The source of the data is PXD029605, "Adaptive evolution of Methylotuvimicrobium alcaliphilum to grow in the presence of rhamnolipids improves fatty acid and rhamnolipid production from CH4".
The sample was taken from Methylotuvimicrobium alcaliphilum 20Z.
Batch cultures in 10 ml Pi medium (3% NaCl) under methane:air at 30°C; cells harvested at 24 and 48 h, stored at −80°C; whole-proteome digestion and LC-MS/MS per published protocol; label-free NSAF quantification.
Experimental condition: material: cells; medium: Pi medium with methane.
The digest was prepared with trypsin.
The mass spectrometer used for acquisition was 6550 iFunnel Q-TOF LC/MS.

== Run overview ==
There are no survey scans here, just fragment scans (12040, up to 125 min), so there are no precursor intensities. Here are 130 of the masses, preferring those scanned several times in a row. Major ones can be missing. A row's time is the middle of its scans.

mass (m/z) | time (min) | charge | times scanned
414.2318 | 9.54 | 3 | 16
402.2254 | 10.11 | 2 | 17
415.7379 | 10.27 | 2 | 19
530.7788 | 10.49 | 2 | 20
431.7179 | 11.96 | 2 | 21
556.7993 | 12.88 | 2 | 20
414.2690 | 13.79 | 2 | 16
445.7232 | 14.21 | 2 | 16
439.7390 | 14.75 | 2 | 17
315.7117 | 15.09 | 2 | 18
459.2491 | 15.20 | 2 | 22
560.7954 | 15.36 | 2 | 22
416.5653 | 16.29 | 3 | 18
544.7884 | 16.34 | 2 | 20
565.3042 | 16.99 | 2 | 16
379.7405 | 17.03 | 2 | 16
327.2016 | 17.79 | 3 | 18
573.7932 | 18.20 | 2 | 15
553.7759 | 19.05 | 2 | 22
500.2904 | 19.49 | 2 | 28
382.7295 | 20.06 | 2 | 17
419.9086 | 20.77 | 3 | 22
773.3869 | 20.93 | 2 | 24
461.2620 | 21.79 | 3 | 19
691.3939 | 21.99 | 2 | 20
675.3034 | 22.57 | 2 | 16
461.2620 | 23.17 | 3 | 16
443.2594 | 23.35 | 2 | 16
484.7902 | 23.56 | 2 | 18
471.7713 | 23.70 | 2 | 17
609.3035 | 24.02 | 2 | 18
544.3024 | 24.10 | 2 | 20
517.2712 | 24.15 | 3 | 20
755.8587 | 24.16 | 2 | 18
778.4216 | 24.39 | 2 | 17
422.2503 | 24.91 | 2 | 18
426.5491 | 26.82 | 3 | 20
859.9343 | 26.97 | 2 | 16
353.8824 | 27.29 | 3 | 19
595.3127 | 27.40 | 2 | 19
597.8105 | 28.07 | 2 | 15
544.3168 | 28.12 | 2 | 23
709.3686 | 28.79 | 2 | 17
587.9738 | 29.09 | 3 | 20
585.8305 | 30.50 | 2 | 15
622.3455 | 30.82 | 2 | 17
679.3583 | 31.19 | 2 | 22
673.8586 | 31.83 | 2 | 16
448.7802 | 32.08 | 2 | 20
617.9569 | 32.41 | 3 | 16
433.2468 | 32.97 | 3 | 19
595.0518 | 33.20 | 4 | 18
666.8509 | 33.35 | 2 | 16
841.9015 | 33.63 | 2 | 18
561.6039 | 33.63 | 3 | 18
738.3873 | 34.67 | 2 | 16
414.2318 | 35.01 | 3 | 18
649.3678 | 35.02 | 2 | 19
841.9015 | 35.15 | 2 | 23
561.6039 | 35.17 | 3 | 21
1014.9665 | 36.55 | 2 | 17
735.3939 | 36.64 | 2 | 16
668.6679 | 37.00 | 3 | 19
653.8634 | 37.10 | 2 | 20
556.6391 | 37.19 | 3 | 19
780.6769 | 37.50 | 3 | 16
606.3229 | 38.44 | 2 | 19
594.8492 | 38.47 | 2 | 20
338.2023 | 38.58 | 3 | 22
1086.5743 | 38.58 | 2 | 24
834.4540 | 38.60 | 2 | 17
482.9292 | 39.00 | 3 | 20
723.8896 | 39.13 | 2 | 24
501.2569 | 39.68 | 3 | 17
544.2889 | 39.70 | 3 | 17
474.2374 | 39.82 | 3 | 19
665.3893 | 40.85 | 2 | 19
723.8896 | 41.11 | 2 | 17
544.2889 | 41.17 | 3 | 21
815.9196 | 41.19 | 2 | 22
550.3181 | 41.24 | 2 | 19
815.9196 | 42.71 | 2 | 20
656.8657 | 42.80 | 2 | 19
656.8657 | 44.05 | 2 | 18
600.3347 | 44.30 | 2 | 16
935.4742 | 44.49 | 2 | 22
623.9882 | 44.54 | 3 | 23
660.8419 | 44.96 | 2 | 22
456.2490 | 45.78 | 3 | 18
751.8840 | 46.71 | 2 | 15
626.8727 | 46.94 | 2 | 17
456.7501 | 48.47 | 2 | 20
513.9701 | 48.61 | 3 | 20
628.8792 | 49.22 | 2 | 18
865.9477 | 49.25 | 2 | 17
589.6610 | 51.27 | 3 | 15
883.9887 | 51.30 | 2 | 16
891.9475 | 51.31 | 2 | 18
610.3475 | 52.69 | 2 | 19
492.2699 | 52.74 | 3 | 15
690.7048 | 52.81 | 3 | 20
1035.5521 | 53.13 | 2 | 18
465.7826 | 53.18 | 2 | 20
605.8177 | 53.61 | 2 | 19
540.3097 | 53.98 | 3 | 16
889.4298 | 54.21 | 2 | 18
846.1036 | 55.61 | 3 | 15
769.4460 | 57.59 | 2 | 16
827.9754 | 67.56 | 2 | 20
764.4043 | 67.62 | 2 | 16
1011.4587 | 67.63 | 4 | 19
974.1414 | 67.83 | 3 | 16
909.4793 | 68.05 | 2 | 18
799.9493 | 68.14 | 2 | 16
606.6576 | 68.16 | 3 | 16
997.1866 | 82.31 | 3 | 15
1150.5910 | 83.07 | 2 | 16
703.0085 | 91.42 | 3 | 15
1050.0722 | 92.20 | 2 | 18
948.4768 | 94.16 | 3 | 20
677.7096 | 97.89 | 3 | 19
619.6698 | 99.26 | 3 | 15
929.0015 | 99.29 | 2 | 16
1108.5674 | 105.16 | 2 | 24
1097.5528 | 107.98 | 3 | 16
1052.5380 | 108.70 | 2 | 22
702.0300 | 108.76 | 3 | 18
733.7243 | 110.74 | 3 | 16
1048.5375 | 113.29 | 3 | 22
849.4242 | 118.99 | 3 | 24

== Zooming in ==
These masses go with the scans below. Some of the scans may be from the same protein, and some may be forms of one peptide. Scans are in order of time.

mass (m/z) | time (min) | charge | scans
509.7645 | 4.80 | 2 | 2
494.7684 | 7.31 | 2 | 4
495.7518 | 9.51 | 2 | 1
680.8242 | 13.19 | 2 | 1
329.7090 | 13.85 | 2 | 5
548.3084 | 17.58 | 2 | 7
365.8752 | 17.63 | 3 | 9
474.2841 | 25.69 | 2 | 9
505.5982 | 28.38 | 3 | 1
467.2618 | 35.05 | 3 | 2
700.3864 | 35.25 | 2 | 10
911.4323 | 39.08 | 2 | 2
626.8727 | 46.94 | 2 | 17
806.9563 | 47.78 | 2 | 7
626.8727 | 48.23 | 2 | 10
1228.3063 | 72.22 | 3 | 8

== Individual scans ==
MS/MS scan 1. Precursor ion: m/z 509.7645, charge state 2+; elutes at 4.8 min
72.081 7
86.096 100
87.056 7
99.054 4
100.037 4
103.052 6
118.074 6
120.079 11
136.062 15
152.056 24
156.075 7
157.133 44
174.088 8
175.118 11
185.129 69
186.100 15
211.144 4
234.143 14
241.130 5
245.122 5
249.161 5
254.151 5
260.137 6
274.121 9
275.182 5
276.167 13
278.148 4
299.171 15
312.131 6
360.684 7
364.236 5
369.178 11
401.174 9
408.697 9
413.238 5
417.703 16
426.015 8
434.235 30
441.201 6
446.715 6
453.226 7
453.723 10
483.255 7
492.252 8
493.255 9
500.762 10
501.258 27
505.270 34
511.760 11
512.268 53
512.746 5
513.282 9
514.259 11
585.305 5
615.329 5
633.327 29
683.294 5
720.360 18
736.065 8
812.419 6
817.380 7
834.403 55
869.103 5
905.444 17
Peaks accounted for:
m/z 175.118: y1 +R
m/z 276.167: y2 +T
m/z 434.235: y4 +GT
m/z 505.270: y5 +A
m/z 633.327: y6 +Q
m/z 720.360: y7 +S
m/z 360.684: y7++
m/z 834.403: y8 +N
m/z 417.703: y8++
m/z 905.444: y9 +A
m/z 453.226: y9++
m/z 185.129: b2 +IA
m/z 299.171: b3 +N
m/z 514.259: b5 +SQ
m/z 585.305: b6 +A
m/z 615.329: y6-H2O
m/z 817.380: y8-NH3
m/z 408.697: y8-H2O++
m/z 369.178: b4-NH3
m/z 157.133: a2
m/z 500.762: p-H2O++
m/z 501.258: p-NH3++
m/z 401.174: int ANSQ
m/z 86.096: immonium L/I
m/z 87.056: immonium N
Leading candidate: IANSQAGTTR (0.99)
Protein: Large ribosomal subunit protein uL6 (rplF, G4STK3)

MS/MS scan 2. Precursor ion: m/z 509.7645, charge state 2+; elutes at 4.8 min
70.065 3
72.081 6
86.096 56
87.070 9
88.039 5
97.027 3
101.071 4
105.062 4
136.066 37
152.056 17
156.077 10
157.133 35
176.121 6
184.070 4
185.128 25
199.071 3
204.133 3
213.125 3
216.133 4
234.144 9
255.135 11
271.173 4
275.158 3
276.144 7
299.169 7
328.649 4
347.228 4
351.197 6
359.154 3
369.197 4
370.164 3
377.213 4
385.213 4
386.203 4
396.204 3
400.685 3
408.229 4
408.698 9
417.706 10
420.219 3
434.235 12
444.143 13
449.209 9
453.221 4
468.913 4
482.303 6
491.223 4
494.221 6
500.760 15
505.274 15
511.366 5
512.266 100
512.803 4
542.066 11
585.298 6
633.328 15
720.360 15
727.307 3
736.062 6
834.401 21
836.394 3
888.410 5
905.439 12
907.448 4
Same precursor as scan 1 and at about the same time. Shared peaks include scan 1's y4, y5, y6, y7, y8, y8++, y9 and y9++.
Peaks accounted for:
m/z 377.213: y3 +TTR
m/z 434.235: y4 +G
m/z 505.274: y5 +A
m/z 633.328: y6 +Q
m/z 720.360: y7 +S
m/z 834.401: y8 +N
m/z 417.706: y8++
m/z 905.439: y9 +A
m/z 453.221: y9++
m/z 185.128: b2 +IA
m/z 299.169: b3 +N
m/z 386.203: b4 +S
m/z 585.298: b6 +QA
m/z 408.698: y8-H2O++
m/z 888.410: y9-NH3
m/z 157.133: a2
m/z 271.173: a3
m/z 500.760: p-H2O++
m/z 86.096: immonium L/I
m/z 101.071: immonium Q
Leading candidate: IANSQAGTTR (0.99)
Protein: Large ribosomal subunit protein uL6 (rplF, G4STK3)

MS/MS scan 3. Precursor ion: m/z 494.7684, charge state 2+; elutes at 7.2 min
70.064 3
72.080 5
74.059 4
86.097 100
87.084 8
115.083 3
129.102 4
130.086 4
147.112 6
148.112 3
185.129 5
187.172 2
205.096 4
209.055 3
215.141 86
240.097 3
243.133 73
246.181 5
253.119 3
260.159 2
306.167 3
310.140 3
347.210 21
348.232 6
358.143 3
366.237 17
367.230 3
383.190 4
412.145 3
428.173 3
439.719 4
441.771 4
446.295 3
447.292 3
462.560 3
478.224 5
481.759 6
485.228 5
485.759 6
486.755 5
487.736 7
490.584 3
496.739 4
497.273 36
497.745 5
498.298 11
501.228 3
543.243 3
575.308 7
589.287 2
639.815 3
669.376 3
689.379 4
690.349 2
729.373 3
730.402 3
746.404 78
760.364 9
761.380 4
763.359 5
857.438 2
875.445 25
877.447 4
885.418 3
Peaks accounted for:
m/z 147.112: y1 +K
m/z 246.181: y2 +V
m/z 446.295: y4 +VT
m/z 689.379: y6 +NE
m/z 746.404: y7 +G
m/z 875.445: y8 +E
m/z 243.133: b2 +LE
m/z 543.243: b5 +GNE
m/z 129.102: y1-H2O
m/z 130.086: y1-NH3
m/z 729.373: y7-NH3
m/z 857.438: y8-H2O
m/z 215.141: a2
m/z 485.759: p-H2O++
m/z 72.080: immonium V
m/z 74.059: immonium T
m/z 86.097: immonium L/I
Leading candidate: LEGNEVTVK (0.99)
Protein: Large ribosomal subunit protein uL6 (rplF, G4STK3)

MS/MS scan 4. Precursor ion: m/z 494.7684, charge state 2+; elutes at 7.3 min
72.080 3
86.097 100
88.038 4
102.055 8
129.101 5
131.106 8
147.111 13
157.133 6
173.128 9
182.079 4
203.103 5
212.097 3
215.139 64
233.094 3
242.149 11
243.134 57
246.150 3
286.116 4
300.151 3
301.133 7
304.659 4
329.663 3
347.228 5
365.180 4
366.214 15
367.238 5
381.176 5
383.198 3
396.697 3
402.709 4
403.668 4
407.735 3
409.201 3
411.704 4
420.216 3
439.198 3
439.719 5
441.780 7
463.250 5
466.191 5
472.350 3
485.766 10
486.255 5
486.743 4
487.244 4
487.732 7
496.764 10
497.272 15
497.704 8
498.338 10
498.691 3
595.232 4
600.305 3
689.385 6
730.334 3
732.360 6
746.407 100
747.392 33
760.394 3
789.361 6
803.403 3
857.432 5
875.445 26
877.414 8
The same precursor as scan 3 and at about the same time. The peaks in common include that scan's b2, y1, y6, y7 and y8.
Peaks accounted for:
m/z 147.111: y1 +K
m/z 347.228: y3 +TV
m/z 689.385: y6 +NEV
m/z 746.407: y7 +G
m/z 875.445: y8 +E
m/z 243.134: b2 +LE
m/z 300.151: b3 +G
m/z 129.101: y1-H2O
m/z 857.432: y8-H2O
m/z 215.139: a2
m/z 485.766: p-H2O++
m/z 486.255: p-NH3++
m/z 72.080: immonium V
m/z 86.097: immonium L/I
m/z 102.055: immonium E
Leading candidate: LEGNEVTVK (0.99)
Protein: Large ribosomal subunit protein uL6 (rplF, G4STK3)

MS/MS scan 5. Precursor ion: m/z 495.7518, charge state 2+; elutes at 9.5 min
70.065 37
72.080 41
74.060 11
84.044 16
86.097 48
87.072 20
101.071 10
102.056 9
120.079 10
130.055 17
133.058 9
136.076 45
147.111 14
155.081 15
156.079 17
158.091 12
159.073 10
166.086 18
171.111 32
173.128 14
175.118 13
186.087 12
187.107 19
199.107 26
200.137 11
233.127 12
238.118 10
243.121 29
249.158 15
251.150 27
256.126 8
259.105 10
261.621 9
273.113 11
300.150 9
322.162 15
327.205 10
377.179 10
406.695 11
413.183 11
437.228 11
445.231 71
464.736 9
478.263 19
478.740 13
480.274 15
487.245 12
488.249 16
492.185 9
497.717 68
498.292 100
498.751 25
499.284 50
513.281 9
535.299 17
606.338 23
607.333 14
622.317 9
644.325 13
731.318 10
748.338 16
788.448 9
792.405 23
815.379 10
Peaks accounted for:
m/z 175.118: y1 +R
m/z 535.299: y5
m/z 606.338: y6 +A
m/z 792.405: y8 +GE
m/z 445.231: y9++ +P
m/z 199.107: b2 +TP
m/z 256.126: b3 +G
m/z 158.091: y1-NH3
m/z 238.118: b3-H2O
m/z 74.060: a1
m/z 171.111: a2
m/z 487.245: p-NH3++
m/z 186.087: int AGG
m/z 70.065: immonium P
m/z 72.080: immonium V
m/z 84.044: immonium E-H2O
m/z 102.056: immonium E
m/z 120.079: immonium F
Leading candidate: TPGEAGGVFR (0.99)
Protein: Lipoprotein (MEALZ_1888, G4T2D4)

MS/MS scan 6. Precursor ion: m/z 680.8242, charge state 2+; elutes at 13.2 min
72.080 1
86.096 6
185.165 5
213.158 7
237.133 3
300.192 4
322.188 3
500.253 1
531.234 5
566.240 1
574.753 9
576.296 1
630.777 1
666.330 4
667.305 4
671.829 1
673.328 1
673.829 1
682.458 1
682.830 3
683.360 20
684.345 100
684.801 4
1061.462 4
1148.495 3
Peaks accounted for:
m/z 1061.462: y9
m/z 531.234: y9++
m/z 1148.495: y10 +S
m/z 574.753: y10++
m/z 213.158: b2 +IV
m/z 300.192: b3 +S
m/z 566.240: y10-NH3++
m/z 185.165: a2
m/z 671.829: p-H2O++
m/z 72.080: immonium V
m/z 86.096: immonium L/I
Leading candidate: IVSPDGNWESTR (0.60)
Protein: L-ectoine synthase (ectC, G4T4A2), if the peptide is right

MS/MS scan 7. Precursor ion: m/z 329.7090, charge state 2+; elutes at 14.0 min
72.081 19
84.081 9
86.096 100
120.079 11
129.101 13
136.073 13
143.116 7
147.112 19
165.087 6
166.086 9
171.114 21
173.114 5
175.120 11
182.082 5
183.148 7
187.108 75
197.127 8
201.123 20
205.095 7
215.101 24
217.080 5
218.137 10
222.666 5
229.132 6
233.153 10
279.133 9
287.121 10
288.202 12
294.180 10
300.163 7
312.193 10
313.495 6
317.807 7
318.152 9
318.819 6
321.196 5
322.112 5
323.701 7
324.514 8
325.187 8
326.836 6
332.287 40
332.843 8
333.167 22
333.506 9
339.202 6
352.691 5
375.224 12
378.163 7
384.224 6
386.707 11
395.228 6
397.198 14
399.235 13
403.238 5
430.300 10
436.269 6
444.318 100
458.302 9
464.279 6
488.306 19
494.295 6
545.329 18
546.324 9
Peaks accounted for: none made
Leading candidate: unassigned

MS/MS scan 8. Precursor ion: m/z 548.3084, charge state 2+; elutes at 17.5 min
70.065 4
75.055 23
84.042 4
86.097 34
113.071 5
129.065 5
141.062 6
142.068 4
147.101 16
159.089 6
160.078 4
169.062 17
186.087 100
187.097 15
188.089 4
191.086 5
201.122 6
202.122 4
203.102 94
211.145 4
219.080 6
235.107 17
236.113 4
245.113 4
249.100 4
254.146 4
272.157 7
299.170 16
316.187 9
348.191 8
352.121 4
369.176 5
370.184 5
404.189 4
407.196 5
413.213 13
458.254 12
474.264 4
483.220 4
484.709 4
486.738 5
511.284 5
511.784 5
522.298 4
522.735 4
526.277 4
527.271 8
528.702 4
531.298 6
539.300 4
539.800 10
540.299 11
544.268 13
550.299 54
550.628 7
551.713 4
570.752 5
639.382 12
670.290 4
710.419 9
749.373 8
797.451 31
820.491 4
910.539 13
Peaks accounted for:
m/z 413.213: y3 +HEK
m/z 639.382: y5 +LL
m/z 710.419: y6 +A
m/z 797.451: y7 +S
m/z 910.539: y8 +L
m/z 186.087: b2 +GQ
m/z 299.170: b3 +L
m/z 511.284: y9-NH3++
m/z 169.062: b2-NH3
m/z 369.176: b4-NH3
m/z 539.300: p-H2O++
m/z 539.800: p-NH3++
m/z 86.097: immonium L/I
m/z 511.784: y9-NH3++ 13C
m/z 540.299: p-NH3++ 13C
Leading candidate: GQLSALLHEK (0.99)
Protein: Large ribosomal subunit protein uL6 (rplF, G4STK3)

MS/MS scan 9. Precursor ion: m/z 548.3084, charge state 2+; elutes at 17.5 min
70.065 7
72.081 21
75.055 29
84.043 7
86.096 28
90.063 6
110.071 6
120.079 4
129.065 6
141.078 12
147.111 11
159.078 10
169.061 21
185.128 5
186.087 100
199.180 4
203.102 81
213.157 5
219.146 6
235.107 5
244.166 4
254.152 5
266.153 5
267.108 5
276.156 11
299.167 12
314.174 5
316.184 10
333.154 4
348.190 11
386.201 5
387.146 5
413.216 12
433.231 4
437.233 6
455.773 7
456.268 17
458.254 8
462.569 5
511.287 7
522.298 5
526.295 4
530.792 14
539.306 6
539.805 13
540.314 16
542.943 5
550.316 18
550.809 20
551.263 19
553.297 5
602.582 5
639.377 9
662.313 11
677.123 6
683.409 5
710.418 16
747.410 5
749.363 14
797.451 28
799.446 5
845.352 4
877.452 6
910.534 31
Same precursor as scan 8 and at about the same time. The peaks in common include that scan's b2, b3, y3, y5, y6, y7 and y8.
Peaks accounted for:
m/z 147.111: y1 +K
m/z 276.156: y2 +E
m/z 413.216: y3 +H
m/z 526.295: y4 +L
m/z 639.377: y5 +L
m/z 710.418: y6 +A
m/z 797.451: y7 +S
m/z 910.534: y8 +L
m/z 455.773: y8++
m/z 186.087: b2 +GQ
m/z 299.167: b3 +L
m/z 386.201: b4 +S
m/z 683.409: b7 +ALL
m/z 511.287: y9-NH3++
m/z 169.061: b2-NH3
m/z 553.297: b6-NH3
m/z 539.306: p-H2O++
m/z 539.805: p-NH3++
m/z 185.128: int AL
m/z 267.108: int HE
m/z 86.096: immonium L/I
m/z 110.071: immonium H
Leading candidate: GQLSALLHEK (0.99)
Protein: Large ribosomal subunit protein uL6 (rplF, G4STK3)

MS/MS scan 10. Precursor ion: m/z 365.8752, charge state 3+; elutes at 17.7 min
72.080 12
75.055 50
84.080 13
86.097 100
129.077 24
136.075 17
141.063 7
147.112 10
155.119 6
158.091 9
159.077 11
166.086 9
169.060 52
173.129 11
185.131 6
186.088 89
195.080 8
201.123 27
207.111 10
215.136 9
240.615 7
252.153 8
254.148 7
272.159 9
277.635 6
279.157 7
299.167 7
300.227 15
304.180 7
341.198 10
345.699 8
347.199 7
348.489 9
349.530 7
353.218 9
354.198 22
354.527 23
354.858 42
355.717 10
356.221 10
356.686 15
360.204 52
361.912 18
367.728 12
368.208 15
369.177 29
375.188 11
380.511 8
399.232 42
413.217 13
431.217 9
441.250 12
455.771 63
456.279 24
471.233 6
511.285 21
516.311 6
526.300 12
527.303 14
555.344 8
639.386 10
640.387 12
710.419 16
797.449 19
Same neutral mass as scan 8, at another charge and at about the same time. The peaks in common include scan 8's b2, b3, y3, y5, y6 and y7.
Peaks accounted for:
m/z 147.112: y1 +K
m/z 413.217: y3 +HE
m/z 207.111: y3++
m/z 526.300: y4 +L
m/z 639.386: y5 +L
m/z 710.419: y6 +A
m/z 355.717: y6++
m/z 797.449: y7 +S
m/z 399.232: y7++
m/z 455.771: y8++ +L
m/z 186.088: b2 +GQ
m/z 299.167: b3 +L
m/z 347.199: y6-NH3++
m/z 511.285: y9-NH3++
m/z 169.060: b2-NH3
m/z 369.177: b4-NH3
m/z 158.091: a2
m/z 360.204: p-NH3+++
m/z 159.077: int SA
m/z 173.129: int LS-CO
m/z 185.131: int AL
m/z 201.123: int LS
m/z 254.148: int LSA-H2O
m/z 272.159: int LSA
m/z 84.080: immonium K-NH3
m/z 86.097: immonium L/I
Leading candidate: GQLSALLHEK (0.99)
Protein: Large ribosomal subunit protein uL6 (rplF, G4STK3)

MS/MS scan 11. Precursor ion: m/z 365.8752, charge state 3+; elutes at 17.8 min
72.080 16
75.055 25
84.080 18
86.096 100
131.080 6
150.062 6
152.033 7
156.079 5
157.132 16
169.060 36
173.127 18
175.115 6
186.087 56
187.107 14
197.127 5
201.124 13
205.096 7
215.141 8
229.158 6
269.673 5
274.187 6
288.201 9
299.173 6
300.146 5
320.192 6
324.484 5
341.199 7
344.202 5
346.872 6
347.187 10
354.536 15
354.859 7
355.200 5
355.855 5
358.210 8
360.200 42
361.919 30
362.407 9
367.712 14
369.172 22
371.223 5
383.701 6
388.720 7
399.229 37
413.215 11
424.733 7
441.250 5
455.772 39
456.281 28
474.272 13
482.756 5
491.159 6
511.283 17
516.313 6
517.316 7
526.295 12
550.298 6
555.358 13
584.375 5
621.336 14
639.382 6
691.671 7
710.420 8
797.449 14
The same precursor as scan 10 and at about the same time. Shared peaks include scan 10's b3, y3, y4, y5, y6, y7, y7++ and y8++.
Peaks accounted for:
m/z 413.215: y3 +HEK
m/z 526.295: y4 +L
m/z 639.382: y5 +L
m/z 320.192: y5++
m/z 710.420: y6 +A
m/z 797.449: y7 +S
m/z 399.229: y7++
m/z 455.772: y8++ +L
m/z 346.872: y9+++ +Q
m/z 186.087: b2 +GQ
m/z 299.173: b3 +L
m/z 511.283: y9-NH3++
m/z 169.060: b2-NH3
m/z 369.172: b4-NH3
m/z 360.200: p-NH3+++
m/z 173.127: int LS-CO
m/z 201.124: int LS
m/z 84.080: immonium K-NH3
m/z 86.096: immonium L/I
Leading candidate: GQLSALLHEK (0.99)
Protein: Large ribosomal subunit protein uL6 (rplF, G4STK3)

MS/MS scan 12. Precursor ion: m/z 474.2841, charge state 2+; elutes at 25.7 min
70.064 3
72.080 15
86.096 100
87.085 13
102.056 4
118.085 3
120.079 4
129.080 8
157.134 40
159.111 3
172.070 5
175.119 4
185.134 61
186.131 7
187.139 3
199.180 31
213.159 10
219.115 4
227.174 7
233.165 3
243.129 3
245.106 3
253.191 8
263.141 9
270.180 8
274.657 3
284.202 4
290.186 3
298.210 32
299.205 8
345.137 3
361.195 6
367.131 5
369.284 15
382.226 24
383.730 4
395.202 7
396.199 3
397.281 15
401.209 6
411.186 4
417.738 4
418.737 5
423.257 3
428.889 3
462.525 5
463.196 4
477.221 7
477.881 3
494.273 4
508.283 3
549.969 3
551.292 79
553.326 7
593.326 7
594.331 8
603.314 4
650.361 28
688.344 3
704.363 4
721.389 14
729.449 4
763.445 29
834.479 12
Peaks accounted for:
m/z 175.119: y1 +R
m/z 395.202: y3 +GY
m/z 494.273: y4 +V
m/z 551.292: y5 +G
m/z 650.361: y6 +V
m/z 763.445: y7 +L
m/z 382.226: y7++
m/z 834.479: y8 +A
m/z 298.210: b3 +LAL
m/z 397.281: b4 +V
m/z 157.134: a2
m/z 369.284: a4
m/z 213.159: int LV
m/z 270.180: int LVG
m/z 72.080: immonium V
m/z 86.096: immonium L/I
Leading candidate: LALVGVGYR (0.99)
Protein: Large ribosomal subunit protein uL6 (rplF, G4STK3)

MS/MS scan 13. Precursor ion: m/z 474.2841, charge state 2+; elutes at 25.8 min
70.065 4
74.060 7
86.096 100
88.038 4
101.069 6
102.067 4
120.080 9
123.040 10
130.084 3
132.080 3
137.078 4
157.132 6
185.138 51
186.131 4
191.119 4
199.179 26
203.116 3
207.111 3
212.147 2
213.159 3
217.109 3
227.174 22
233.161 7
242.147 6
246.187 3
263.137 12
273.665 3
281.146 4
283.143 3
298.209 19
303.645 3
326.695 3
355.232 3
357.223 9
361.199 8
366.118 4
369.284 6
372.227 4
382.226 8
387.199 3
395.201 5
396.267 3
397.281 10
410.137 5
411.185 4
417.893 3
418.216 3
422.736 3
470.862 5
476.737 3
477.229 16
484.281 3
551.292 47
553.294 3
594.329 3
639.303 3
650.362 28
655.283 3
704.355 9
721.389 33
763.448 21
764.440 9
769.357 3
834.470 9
Same precursor as scan 12 and at about the same time. Shared peaks include that scan's b3, b4, y3, y5, y6, y7, y7++ and y8.
Peaks accounted for:
m/z 395.201: y3 +GYR
m/z 551.292: y5 +GV
m/z 650.362: y6 +V
m/z 763.448: y7 +L
m/z 382.226: y7++
m/z 834.470: y8 +A
m/z 298.209: b3 +LAL
m/z 397.281: b4 +V
m/z 157.132: a2
m/z 369.284: a4
m/z 213.159: int LV
m/z 86.096: immonium L/I
Leading candidate: LALVGVGYR (0.99)
Protein: Large ribosomal subunit protein uL6 (rplF, G4STK3)

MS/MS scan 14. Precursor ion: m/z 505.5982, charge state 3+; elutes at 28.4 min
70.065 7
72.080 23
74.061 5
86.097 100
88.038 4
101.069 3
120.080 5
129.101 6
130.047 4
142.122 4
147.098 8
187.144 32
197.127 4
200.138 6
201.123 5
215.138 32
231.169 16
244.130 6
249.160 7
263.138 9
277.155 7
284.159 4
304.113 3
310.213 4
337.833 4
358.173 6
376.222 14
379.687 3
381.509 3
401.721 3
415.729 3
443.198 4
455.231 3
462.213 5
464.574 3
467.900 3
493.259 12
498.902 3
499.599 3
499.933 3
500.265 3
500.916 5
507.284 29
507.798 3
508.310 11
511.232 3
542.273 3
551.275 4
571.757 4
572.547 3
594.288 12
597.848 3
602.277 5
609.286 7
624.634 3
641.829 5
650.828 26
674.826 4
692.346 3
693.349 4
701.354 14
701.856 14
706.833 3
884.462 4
Peaks accounted for:
m/z 74.061: y1++ +K
m/z 551.275: y5
m/z 884.462: y8 +PVH
m/z 493.259: y9++ +T
m/z 594.288: y11++ +SD
m/z 650.828: y12++ +L
m/z 701.354: y13++ +T
m/z 215.138: b2 +IT
m/z 129.101: y1-H2O
m/z 641.829: y12-H2O++
m/z 692.346: y13-H2O++
m/z 197.127: b2-H2O
m/z 310.213: b3-H2O
m/z 187.144: a2
m/z 499.599: p-H2O+++
m/z 201.123: int LS
m/z 304.113: int SDT
m/z 70.065: immonium P
m/z 72.080: immonium V
m/z 86.097: immonium L/I
m/z 88.038: immonium D
m/z 120.080: immonium F
m/z 499.933: p-H2O+++ 13C
m/z 500.265: p-H2O+++ 13C2
m/z 701.856: y13++ 13C
Leading candidate: ITLSDTPVHFGAEK (0.99)
Protein: Phosphomethylpyrimidine synthase (thiC, G4T0S2)

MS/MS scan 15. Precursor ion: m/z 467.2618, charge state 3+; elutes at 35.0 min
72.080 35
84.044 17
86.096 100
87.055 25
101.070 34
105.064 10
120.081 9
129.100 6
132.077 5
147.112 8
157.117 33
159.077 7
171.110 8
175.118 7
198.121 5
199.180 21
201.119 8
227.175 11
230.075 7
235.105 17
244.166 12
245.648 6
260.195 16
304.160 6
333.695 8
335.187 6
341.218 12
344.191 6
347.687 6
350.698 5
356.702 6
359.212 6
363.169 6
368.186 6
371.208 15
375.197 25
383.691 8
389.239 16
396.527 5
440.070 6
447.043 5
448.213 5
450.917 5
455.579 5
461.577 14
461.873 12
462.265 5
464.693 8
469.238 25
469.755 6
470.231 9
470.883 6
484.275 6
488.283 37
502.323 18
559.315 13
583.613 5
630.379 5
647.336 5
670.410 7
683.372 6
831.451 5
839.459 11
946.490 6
Peaks accounted for:
m/z 147.112: y1 +K
m/z 260.195: y2 +I
m/z 389.239: y3 +E
m/z 502.323: y4 +I
m/z 630.379: y5 +Q
m/z 359.212: y6++ +S
m/z 831.451: y7 +N
m/z 946.490: y8 +D
m/z 341.218: b4
m/z 683.372: b7 +IDN
m/z 350.698: y6-NH3++
m/z 129.100: a2
m/z 484.275: int QIEI
m/z 72.080: immonium V
m/z 84.044: immonium E-H2O
m/z 86.096: immonium L/I
m/z 87.055: immonium N
m/z 101.070: immonium Q
Leading candidate: VGLAIDNSQIEIK (0.99)
Protein: Large ribosomal subunit protein uL6 (rplF, G4STK3)

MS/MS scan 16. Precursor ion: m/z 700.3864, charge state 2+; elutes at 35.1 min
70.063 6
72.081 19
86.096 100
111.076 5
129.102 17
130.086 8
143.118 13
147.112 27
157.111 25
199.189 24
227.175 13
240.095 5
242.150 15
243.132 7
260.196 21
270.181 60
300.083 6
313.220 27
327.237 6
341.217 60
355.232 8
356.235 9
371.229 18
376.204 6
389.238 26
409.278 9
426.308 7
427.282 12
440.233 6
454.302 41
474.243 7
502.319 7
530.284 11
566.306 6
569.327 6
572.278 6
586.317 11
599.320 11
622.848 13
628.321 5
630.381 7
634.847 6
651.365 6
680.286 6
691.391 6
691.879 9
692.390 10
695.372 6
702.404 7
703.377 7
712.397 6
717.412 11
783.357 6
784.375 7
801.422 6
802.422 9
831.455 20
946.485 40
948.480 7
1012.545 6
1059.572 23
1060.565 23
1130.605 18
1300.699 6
The same neutral mass as scan 15, in a different charge state and at about the same time. Recurring here: that scan's b4, y1, y2, y3, y4, y5, y7 and y8.
Peaks accounted for:
m/z 147.112: y1 +K
m/z 260.196: y2 +I
m/z 389.238: y3 +E
m/z 502.319: y4 +I
m/z 630.381: y5 +Q
m/z 717.412: y6 +S
m/z 831.455: y7 +N
m/z 946.485: y8 +D
m/z 1059.572: y9 +I
m/z 530.284: y9++
m/z 1130.605: y10 +A
m/z 1300.699: y12 +GL
m/z 270.181: b3 +VGL
m/z 341.217: b4 +A
m/z 454.302: b5 +I
m/z 569.327: b6 +D
m/z 130.086: y1-NH3
m/z 371.229: y3-H2O
m/z 129.102: a2
m/z 426.308: a5
m/z 691.391: p-H2O++
m/z 691.879: p-NH3++
m/z 242.150: int QI
m/z 243.132: int IE
m/z 355.232: int GLAI
m/z 72.081: immonium V
m/z 86.096: immonium L/I
Leading candidate: VGLAIDNSQIEIK (0.99)
Protein: Large ribosomal subunit protein uL6 (rplF, G4STK3)

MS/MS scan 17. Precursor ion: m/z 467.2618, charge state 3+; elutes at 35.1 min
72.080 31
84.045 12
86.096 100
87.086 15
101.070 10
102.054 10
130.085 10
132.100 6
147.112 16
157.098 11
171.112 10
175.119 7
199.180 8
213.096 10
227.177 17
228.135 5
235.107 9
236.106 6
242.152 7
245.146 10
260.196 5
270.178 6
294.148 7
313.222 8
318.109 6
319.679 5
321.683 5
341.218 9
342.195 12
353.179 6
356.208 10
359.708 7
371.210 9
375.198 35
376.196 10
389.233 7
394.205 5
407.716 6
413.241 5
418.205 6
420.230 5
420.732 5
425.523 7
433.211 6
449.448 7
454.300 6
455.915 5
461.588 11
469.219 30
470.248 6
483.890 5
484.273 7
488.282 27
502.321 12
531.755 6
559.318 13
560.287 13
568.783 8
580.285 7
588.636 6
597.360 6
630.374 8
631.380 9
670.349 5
The same precursor as scan 15 and at about the same time. Shared peaks include that scan's b4, y1, y2, y3, y4 and y5.
Peaks accounted for:
m/z 147.112: y1 +K
m/z 260.196: y2 +I
m/z 389.233: y3 +E
m/z 502.321: y4 +I
m/z 630.374: y5 +Q
m/z 157.098: b2 +VG
m/z 270.178: b3 +L
m/z 341.218: b4 +A
m/z 454.300: b5 +I
m/z 130.085: y1-NH3
m/z 407.716: y7-NH3++
m/z 313.222: a4
m/z 461.588: p-NH3+++
m/z 413.241: int LAID
m/z 484.273: int QIEI
m/z 72.080: immonium V
m/z 84.045: immonium E-H2O
m/z 86.096: immonium L/I
m/z 101.070: immonium Q
m/z 102.054: immonium E
Leading candidate: VGLAIDNSQIEIK (0.99)
Protein: Large ribosomal subunit protein uL6 (rplF, G4STK3)

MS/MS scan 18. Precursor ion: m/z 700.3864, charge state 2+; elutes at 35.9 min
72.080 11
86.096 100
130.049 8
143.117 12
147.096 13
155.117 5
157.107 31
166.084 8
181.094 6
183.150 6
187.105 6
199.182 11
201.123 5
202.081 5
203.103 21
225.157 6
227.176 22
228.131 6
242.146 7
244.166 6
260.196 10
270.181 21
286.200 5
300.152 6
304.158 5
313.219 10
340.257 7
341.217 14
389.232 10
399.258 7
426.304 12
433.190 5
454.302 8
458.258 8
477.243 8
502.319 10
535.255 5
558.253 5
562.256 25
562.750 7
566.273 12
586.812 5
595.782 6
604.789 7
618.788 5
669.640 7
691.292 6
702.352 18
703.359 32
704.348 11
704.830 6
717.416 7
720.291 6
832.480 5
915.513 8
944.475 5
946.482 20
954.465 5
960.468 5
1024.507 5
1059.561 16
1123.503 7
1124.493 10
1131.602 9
Same precursor as scan 16. Shared peaks include scan 16's b4, b5, y2, y3, y4, y6, y8 and y9.
Peaks accounted for:
m/z 260.196: y2 +IK
m/z 389.232: y3 +E
m/z 502.319: y4 +I
m/z 717.416: y6 +SQ
m/z 946.482: y8 +DN
m/z 1059.561: y9 +I
m/z 270.181: b3 +VGL
m/z 341.217: b4 +A
m/z 454.302: b5 +I
m/z 426.304: a5
m/z 72.080: immonium V
m/z 86.096: immonium L/I
Leading candidate: VGLAIDNSQIEIK (0.99)
Protein: Large ribosomal subunit protein uL6 (rplF, G4STK3)

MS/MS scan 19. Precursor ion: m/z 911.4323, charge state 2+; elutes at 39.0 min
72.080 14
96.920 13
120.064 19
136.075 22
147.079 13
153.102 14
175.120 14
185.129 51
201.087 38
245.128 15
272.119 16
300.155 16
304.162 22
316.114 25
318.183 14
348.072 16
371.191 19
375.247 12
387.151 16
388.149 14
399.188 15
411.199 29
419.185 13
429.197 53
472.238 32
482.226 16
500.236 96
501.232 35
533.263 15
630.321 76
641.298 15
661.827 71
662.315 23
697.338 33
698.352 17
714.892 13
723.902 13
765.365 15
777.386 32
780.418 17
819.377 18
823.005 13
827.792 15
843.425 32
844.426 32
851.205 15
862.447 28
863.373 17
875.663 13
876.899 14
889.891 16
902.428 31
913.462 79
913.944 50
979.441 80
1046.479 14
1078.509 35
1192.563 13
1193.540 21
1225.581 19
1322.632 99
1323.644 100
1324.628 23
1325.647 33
Peaks accounted for:
m/z 175.120: y1 +R
m/z 304.162: y2 +E
m/z 533.263: y4 +TQ
m/z 630.321: y5 +P
m/z 777.386: y6 +F
m/z 979.441: y8 +SD
m/z 1078.509: y9 +V
m/z 1225.581: y10 +F
m/z 1322.632: y11 +P
m/z 661.827: y11++
m/z 697.338: y12++ +A
m/z 819.377: y14++ +ED
m/z 185.129: b2 +LA
m/z 429.197: b4 +ED
m/z 500.236: b5 +A
m/z 843.425: b8 +PFV
m/z 1192.563: b11 +SDF
m/z 482.226: b5-H2O
m/z 472.238: a5
m/z 902.428: p-H2O++
m/z 201.087: int AE
m/z 245.128: int PF
m/z 316.114: int AED
m/z 387.151: int AEDA
m/z 72.080: immonium V
m/z 844.426: b8 13C
m/z 1323.644: y11 13C
Leading candidate: LAEDAPFVSDFPTQER (0.99)
Protein: Lipoprotein (MEALZ_1888, G4T2D4)

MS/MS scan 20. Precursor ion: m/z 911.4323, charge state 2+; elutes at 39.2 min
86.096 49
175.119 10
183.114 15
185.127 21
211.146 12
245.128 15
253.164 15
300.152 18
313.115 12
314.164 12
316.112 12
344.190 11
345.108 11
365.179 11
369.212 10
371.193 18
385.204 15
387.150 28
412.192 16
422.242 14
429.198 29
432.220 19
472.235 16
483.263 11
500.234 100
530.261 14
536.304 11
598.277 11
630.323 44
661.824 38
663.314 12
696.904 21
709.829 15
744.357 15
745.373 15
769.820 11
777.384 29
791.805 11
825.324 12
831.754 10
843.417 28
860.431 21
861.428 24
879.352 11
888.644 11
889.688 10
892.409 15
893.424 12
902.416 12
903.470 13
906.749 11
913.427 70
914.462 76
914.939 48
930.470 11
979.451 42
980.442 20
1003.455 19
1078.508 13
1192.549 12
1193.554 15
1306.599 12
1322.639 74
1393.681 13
Same precursor as scan 19 and at about the same time. The peaks in common include scan 19's b11, y1, y5, y6, y8, y9, y11 and y11++.
Peaks accounted for:
m/z 175.119: y1 +R
m/z 432.220: y3 +QE
m/z 630.323: y5 +PT
m/z 777.384: y6 +F
m/z 892.409: y7 +D
m/z 979.451: y8 +S
m/z 1078.508: y9 +V
m/z 1322.639: y11 +PF
m/z 661.824: y11++
m/z 1393.681: y12 +A
m/z 185.127: b2 +LA
m/z 429.198: b4 +ED
m/z 500.234: b5 +A
m/z 744.357: b7 +PF
m/z 843.417: b8 +V
m/z 930.470: b9 +S
m/z 1192.549: b11 +DF
m/z 902.416: p-H2O++
m/z 245.128: int PF
m/z 316.112: int AED
m/z 387.150: int AEDA
m/z 86.096: immonium L/I
m/z 1193.554: b11 13C
Leading candidate: LAEDAPFVSDFPTQER (0.98)
Protein: Lipoprotein (MEALZ_1888, G4T2D4)

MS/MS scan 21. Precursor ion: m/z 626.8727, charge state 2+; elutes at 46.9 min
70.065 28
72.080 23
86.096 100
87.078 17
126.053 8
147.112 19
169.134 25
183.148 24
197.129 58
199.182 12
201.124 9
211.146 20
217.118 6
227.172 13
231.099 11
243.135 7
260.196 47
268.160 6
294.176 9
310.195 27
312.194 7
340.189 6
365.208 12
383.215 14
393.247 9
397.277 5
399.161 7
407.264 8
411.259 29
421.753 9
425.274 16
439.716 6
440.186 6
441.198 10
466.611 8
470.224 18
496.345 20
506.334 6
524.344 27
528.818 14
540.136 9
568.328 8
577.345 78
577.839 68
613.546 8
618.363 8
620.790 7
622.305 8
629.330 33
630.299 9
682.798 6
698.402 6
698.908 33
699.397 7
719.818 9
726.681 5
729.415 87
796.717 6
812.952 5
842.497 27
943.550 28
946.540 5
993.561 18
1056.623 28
Peaks accounted for:
m/z 147.112: y1 +K
m/z 260.196: y2 +I
m/z 729.415: y7
m/z 365.208: y7++
m/z 842.497: y8 +L
m/z 421.753: y8++
m/z 943.550: y9 +T
m/z 1056.623: y10 +I
m/z 528.818: y10++
m/z 577.345: y11++ +P
m/z 197.129: b2 +VP
m/z 411.259: b4 +IT
m/z 524.344: b5 +L
m/z 993.561: b10
m/z 393.247: b4-H2O
m/z 506.334: b5-H2O
m/z 169.134: a2
m/z 496.345: a5
m/z 618.363: p-NH3++
m/z 183.148: int PI-CO
m/z 211.146: int PI
m/z 312.194: int PIT
m/z 425.274: int PITL
m/z 470.224: int PSGID
m/z 70.065: immonium P
m/z 72.080: immonium V
m/z 86.096: immonium L/I
Leading candidate: VPITLPSGIDIK (0.90)
Protein: Large ribosomal subunit protein uL6 (rplF, G4STK3)

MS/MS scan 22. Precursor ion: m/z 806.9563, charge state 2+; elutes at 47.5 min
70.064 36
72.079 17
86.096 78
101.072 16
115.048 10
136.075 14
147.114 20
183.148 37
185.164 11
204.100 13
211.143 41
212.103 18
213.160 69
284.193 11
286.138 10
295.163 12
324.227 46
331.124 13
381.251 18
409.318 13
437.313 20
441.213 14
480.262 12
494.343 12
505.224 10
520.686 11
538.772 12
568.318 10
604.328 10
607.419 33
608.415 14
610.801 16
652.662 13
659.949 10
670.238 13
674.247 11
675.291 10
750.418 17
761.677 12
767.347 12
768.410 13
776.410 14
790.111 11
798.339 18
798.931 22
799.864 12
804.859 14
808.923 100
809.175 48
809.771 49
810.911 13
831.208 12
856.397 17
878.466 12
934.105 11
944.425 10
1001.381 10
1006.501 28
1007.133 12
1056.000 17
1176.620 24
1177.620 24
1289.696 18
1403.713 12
Peaks accounted for:
m/z 147.114: y1 +K
m/z 604.328: y6
m/z 776.410: y8 +AT
m/z 1006.501: y10 +ET
m/z 1176.620: y12 +GI
m/z 1289.696: y13 +L
m/z 750.418: y15++ +PI
m/z 211.143: b2 +LP
m/z 324.227: b3 +I
m/z 437.313: b4 +L
m/z 494.343: b5 +G
m/z 607.419: b6 +I
m/z 183.148: a2
m/z 409.318: a4
m/z 381.251: int PILG
m/z 70.064: immonium P
m/z 86.096: immonium L/I
m/z 1177.620: y12 13C
Leading candidate: LPILGIETATTGEGLK (0.99)
Protein: Stringent starvation protein A (MEALZ_0630, G4T0P5)

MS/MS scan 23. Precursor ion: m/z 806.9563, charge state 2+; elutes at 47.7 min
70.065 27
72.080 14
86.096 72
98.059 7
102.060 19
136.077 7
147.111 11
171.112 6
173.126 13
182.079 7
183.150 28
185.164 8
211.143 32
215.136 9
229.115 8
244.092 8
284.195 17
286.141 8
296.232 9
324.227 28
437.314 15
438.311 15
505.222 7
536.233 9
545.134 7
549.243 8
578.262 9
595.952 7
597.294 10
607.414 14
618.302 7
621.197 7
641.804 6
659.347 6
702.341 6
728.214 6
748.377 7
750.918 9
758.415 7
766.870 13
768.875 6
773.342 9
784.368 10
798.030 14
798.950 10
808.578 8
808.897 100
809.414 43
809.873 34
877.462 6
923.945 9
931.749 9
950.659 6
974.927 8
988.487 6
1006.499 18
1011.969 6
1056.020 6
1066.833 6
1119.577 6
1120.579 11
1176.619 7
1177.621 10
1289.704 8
Same precursor as scan 22 and at about the same time. Shared peaks include that scan's b2, b3, b4, b6, y1, y10, y12 and y13.
Peaks accounted for:
m/z 147.111: y1 +K
m/z 877.462: y9
m/z 1006.499: y10 +E
m/z 1119.577: y11 +I
m/z 1176.619: y12 +G
m/z 1289.704: y13 +L
m/z 211.143: b2 +LP
m/z 324.227: b3 +I
m/z 437.314: b4 +L
m/z 607.414: b6 +GI
m/z 758.415: y8-H2O
m/z 988.487: y10-H2O
m/z 183.150: a2
m/z 296.232: a3
m/z 244.092: int GEG
m/z 284.195: int ILG
m/z 70.065: immonium P
m/z 86.096: immonium L/I
m/z 1177.621: y12 13C
Leading candidate: LPILGIETATTGEGLK (0.90)
Protein: Stringent starvation protein A (MEALZ_0630, G4T0P5)

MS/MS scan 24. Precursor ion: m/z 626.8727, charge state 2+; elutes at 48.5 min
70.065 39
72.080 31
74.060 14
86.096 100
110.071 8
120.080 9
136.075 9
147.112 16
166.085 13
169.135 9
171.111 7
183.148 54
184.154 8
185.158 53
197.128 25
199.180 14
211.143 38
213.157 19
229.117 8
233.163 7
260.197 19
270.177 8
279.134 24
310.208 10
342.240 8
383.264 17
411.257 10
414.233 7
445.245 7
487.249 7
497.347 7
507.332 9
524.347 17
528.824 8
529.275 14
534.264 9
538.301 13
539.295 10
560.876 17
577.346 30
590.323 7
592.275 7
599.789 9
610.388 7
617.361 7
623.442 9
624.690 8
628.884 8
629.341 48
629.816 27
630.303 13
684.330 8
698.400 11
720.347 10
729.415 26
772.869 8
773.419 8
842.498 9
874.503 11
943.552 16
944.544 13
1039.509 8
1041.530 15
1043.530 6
Same precursor as scan 21, but 2 min later. The peaks in common include scan 21's b5, y1, y2, y7, y8, y9, y10++ and y11++.
Peaks accounted for:
m/z 147.112: y1 +K
m/z 260.197: y2 +I
m/z 729.415: y7
m/z 842.498: y8 +L
m/z 943.552: y9 +T
m/z 528.824: y10++ +I
m/z 577.346: y11++ +P
m/z 197.128: b2 +VP
m/z 310.208: b3 +I
m/z 411.257: b4 +T
m/z 524.347: b5 +L
m/z 169.135: a2
m/z 383.264: a4
m/z 70.065: immonium P
m/z 72.080: immonium V
m/z 74.060: immonium T
m/z 86.096: immonium L/I
Leading candidate: VPITLPSGIDIK (0.90)
Protein: Large ribosomal subunit protein uL6 (rplF, G4STK3)

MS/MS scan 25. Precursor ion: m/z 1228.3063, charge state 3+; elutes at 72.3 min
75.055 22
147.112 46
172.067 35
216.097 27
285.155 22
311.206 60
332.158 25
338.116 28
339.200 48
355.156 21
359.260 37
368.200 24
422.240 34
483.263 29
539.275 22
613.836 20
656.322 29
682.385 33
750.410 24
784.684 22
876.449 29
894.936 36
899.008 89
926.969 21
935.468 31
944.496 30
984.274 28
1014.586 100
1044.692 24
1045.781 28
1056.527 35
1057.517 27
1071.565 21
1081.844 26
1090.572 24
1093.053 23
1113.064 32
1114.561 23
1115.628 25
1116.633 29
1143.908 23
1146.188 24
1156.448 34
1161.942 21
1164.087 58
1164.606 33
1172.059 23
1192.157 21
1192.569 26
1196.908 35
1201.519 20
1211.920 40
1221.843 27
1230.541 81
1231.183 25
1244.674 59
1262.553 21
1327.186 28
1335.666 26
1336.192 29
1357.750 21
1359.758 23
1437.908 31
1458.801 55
Peaks accounted for:
m/z 147.112: y1 +K
m/z 359.260: y3 +IV
m/z 1014.586: y9
m/z 1115.628: y10 +T
m/z 1244.674: y11 +E
m/z 1357.750: y12 +I
m/z 1458.801: y13 +T
m/z 899.008: y17++
m/z 1056.527: b21++
m/z 1113.064: b22++ +I
m/z 613.836: y11-H2O++
m/z 368.200: b4-H2O
m/z 539.275: b6-NH3
m/z 935.468: b18-NH3++
m/z 339.200: int PAGI
m/z 656.322: int PSQTEI
m/z 1116.633: y10 13C
Leading candidate: GNTLGLSLGFSHPVDYEVPAGITIETPSQTEIIVK (0.90)
Protein: Large ribosomal subunit protein uL6 (rplF, G4STK3)

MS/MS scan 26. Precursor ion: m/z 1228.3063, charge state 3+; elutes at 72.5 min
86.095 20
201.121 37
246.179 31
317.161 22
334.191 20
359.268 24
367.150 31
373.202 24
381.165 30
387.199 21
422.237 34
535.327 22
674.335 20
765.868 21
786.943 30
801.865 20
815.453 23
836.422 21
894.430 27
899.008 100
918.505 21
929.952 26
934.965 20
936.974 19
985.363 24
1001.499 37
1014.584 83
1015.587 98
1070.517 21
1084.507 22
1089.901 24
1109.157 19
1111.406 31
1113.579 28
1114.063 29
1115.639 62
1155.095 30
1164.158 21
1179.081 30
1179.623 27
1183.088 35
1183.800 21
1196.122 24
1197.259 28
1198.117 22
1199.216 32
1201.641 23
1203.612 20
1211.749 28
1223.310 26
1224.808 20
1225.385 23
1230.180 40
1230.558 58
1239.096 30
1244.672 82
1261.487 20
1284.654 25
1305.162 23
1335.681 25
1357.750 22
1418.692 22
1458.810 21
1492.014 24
Same precursor as scan 25 and at about the same time. Shared peaks include scan 25's y3, y9, y10, y11, y12, y13 and y17++.
Peaks accounted for:
m/z 246.179: y2 +VK
m/z 359.268: y3 +I
m/z 1014.584: y9
m/z 1115.639: y10 +T
m/z 1244.672: y11 +E
m/z 1357.750: y12 +I
m/z 1458.810: y13 +T
m/z 899.008: y17++
m/z 1201.641: y22++
m/z 894.430: b17++
m/z 1284.654: b25++
m/z 934.965: b18-H2O++
m/z 1155.095: b23-NH3++
m/z 1418.692: b28-NH3++
m/z 86.095: immonium L/I
m/z 1015.587: y9 13C
Leading candidate: GNTLGLSLGFSHPVDYEVPAGITIETPSQTEIIVK (0.90)
Protein: Large ribosomal subunit protein uL6 (rplF, G4STK3)

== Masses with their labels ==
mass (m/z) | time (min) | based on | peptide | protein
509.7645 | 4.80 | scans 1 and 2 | IANSQAGTTR | rplF
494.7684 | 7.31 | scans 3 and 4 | LEGNEVTVK | rplF
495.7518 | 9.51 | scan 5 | TPGEAGGVFR | Lipoprotein (G4T2D4)
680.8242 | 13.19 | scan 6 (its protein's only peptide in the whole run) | IVSPDGNWESTR (uncertain) | ectC, if the peptide is right (rests on one peptide)
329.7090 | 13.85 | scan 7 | unknown | -
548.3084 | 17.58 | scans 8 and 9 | GQLSALLHEK | rplF
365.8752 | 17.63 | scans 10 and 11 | GQLSALLHEK | rplF
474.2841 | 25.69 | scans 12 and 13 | LALVGVGYR | rplF
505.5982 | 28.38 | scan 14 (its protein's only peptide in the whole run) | ITLSDTPVHFGAEK | thiC (rests on one peptide)
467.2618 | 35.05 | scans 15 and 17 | VGLAIDNSQIEIK | rplF
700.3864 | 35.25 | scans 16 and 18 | VGLAIDNSQIEIK | rplF
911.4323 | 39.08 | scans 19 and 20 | LAEDAPFVSDFPTQER | Lipoprotein (G4T2D4)
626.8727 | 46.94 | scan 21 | VPITLPSGIDIK | rplF
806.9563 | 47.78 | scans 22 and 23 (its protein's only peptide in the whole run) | LPILGIETATTGEGLK | Stringent starvation protein A (G4T0P5) (rests on one peptide)
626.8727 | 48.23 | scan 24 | VPITLPSGIDIK | rplF
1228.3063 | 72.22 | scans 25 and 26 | GNTLGLSLGFSHPVDYEVPAGITIETPSQTEIIVK | rplF

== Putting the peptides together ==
- Scans 1, 2, 3, 4, 8, 9, 10, 11, 12, 13, 15, 16, 17, 18, 21, 24, 25 and 26: 7 peptides of Large ribosomal subunit protein uL6 (rplF, G4STK3). These scans cover residues 7-27, 31-53, 60-69, 87-95 and 100-134 of its 177 residues.
- Scans 5, 19 and 20: 2 peptides of Lipoprotein (MEALZ_1888, G4T2D4). These scans cover residues 25-40 and 90-99 of its 125 residues.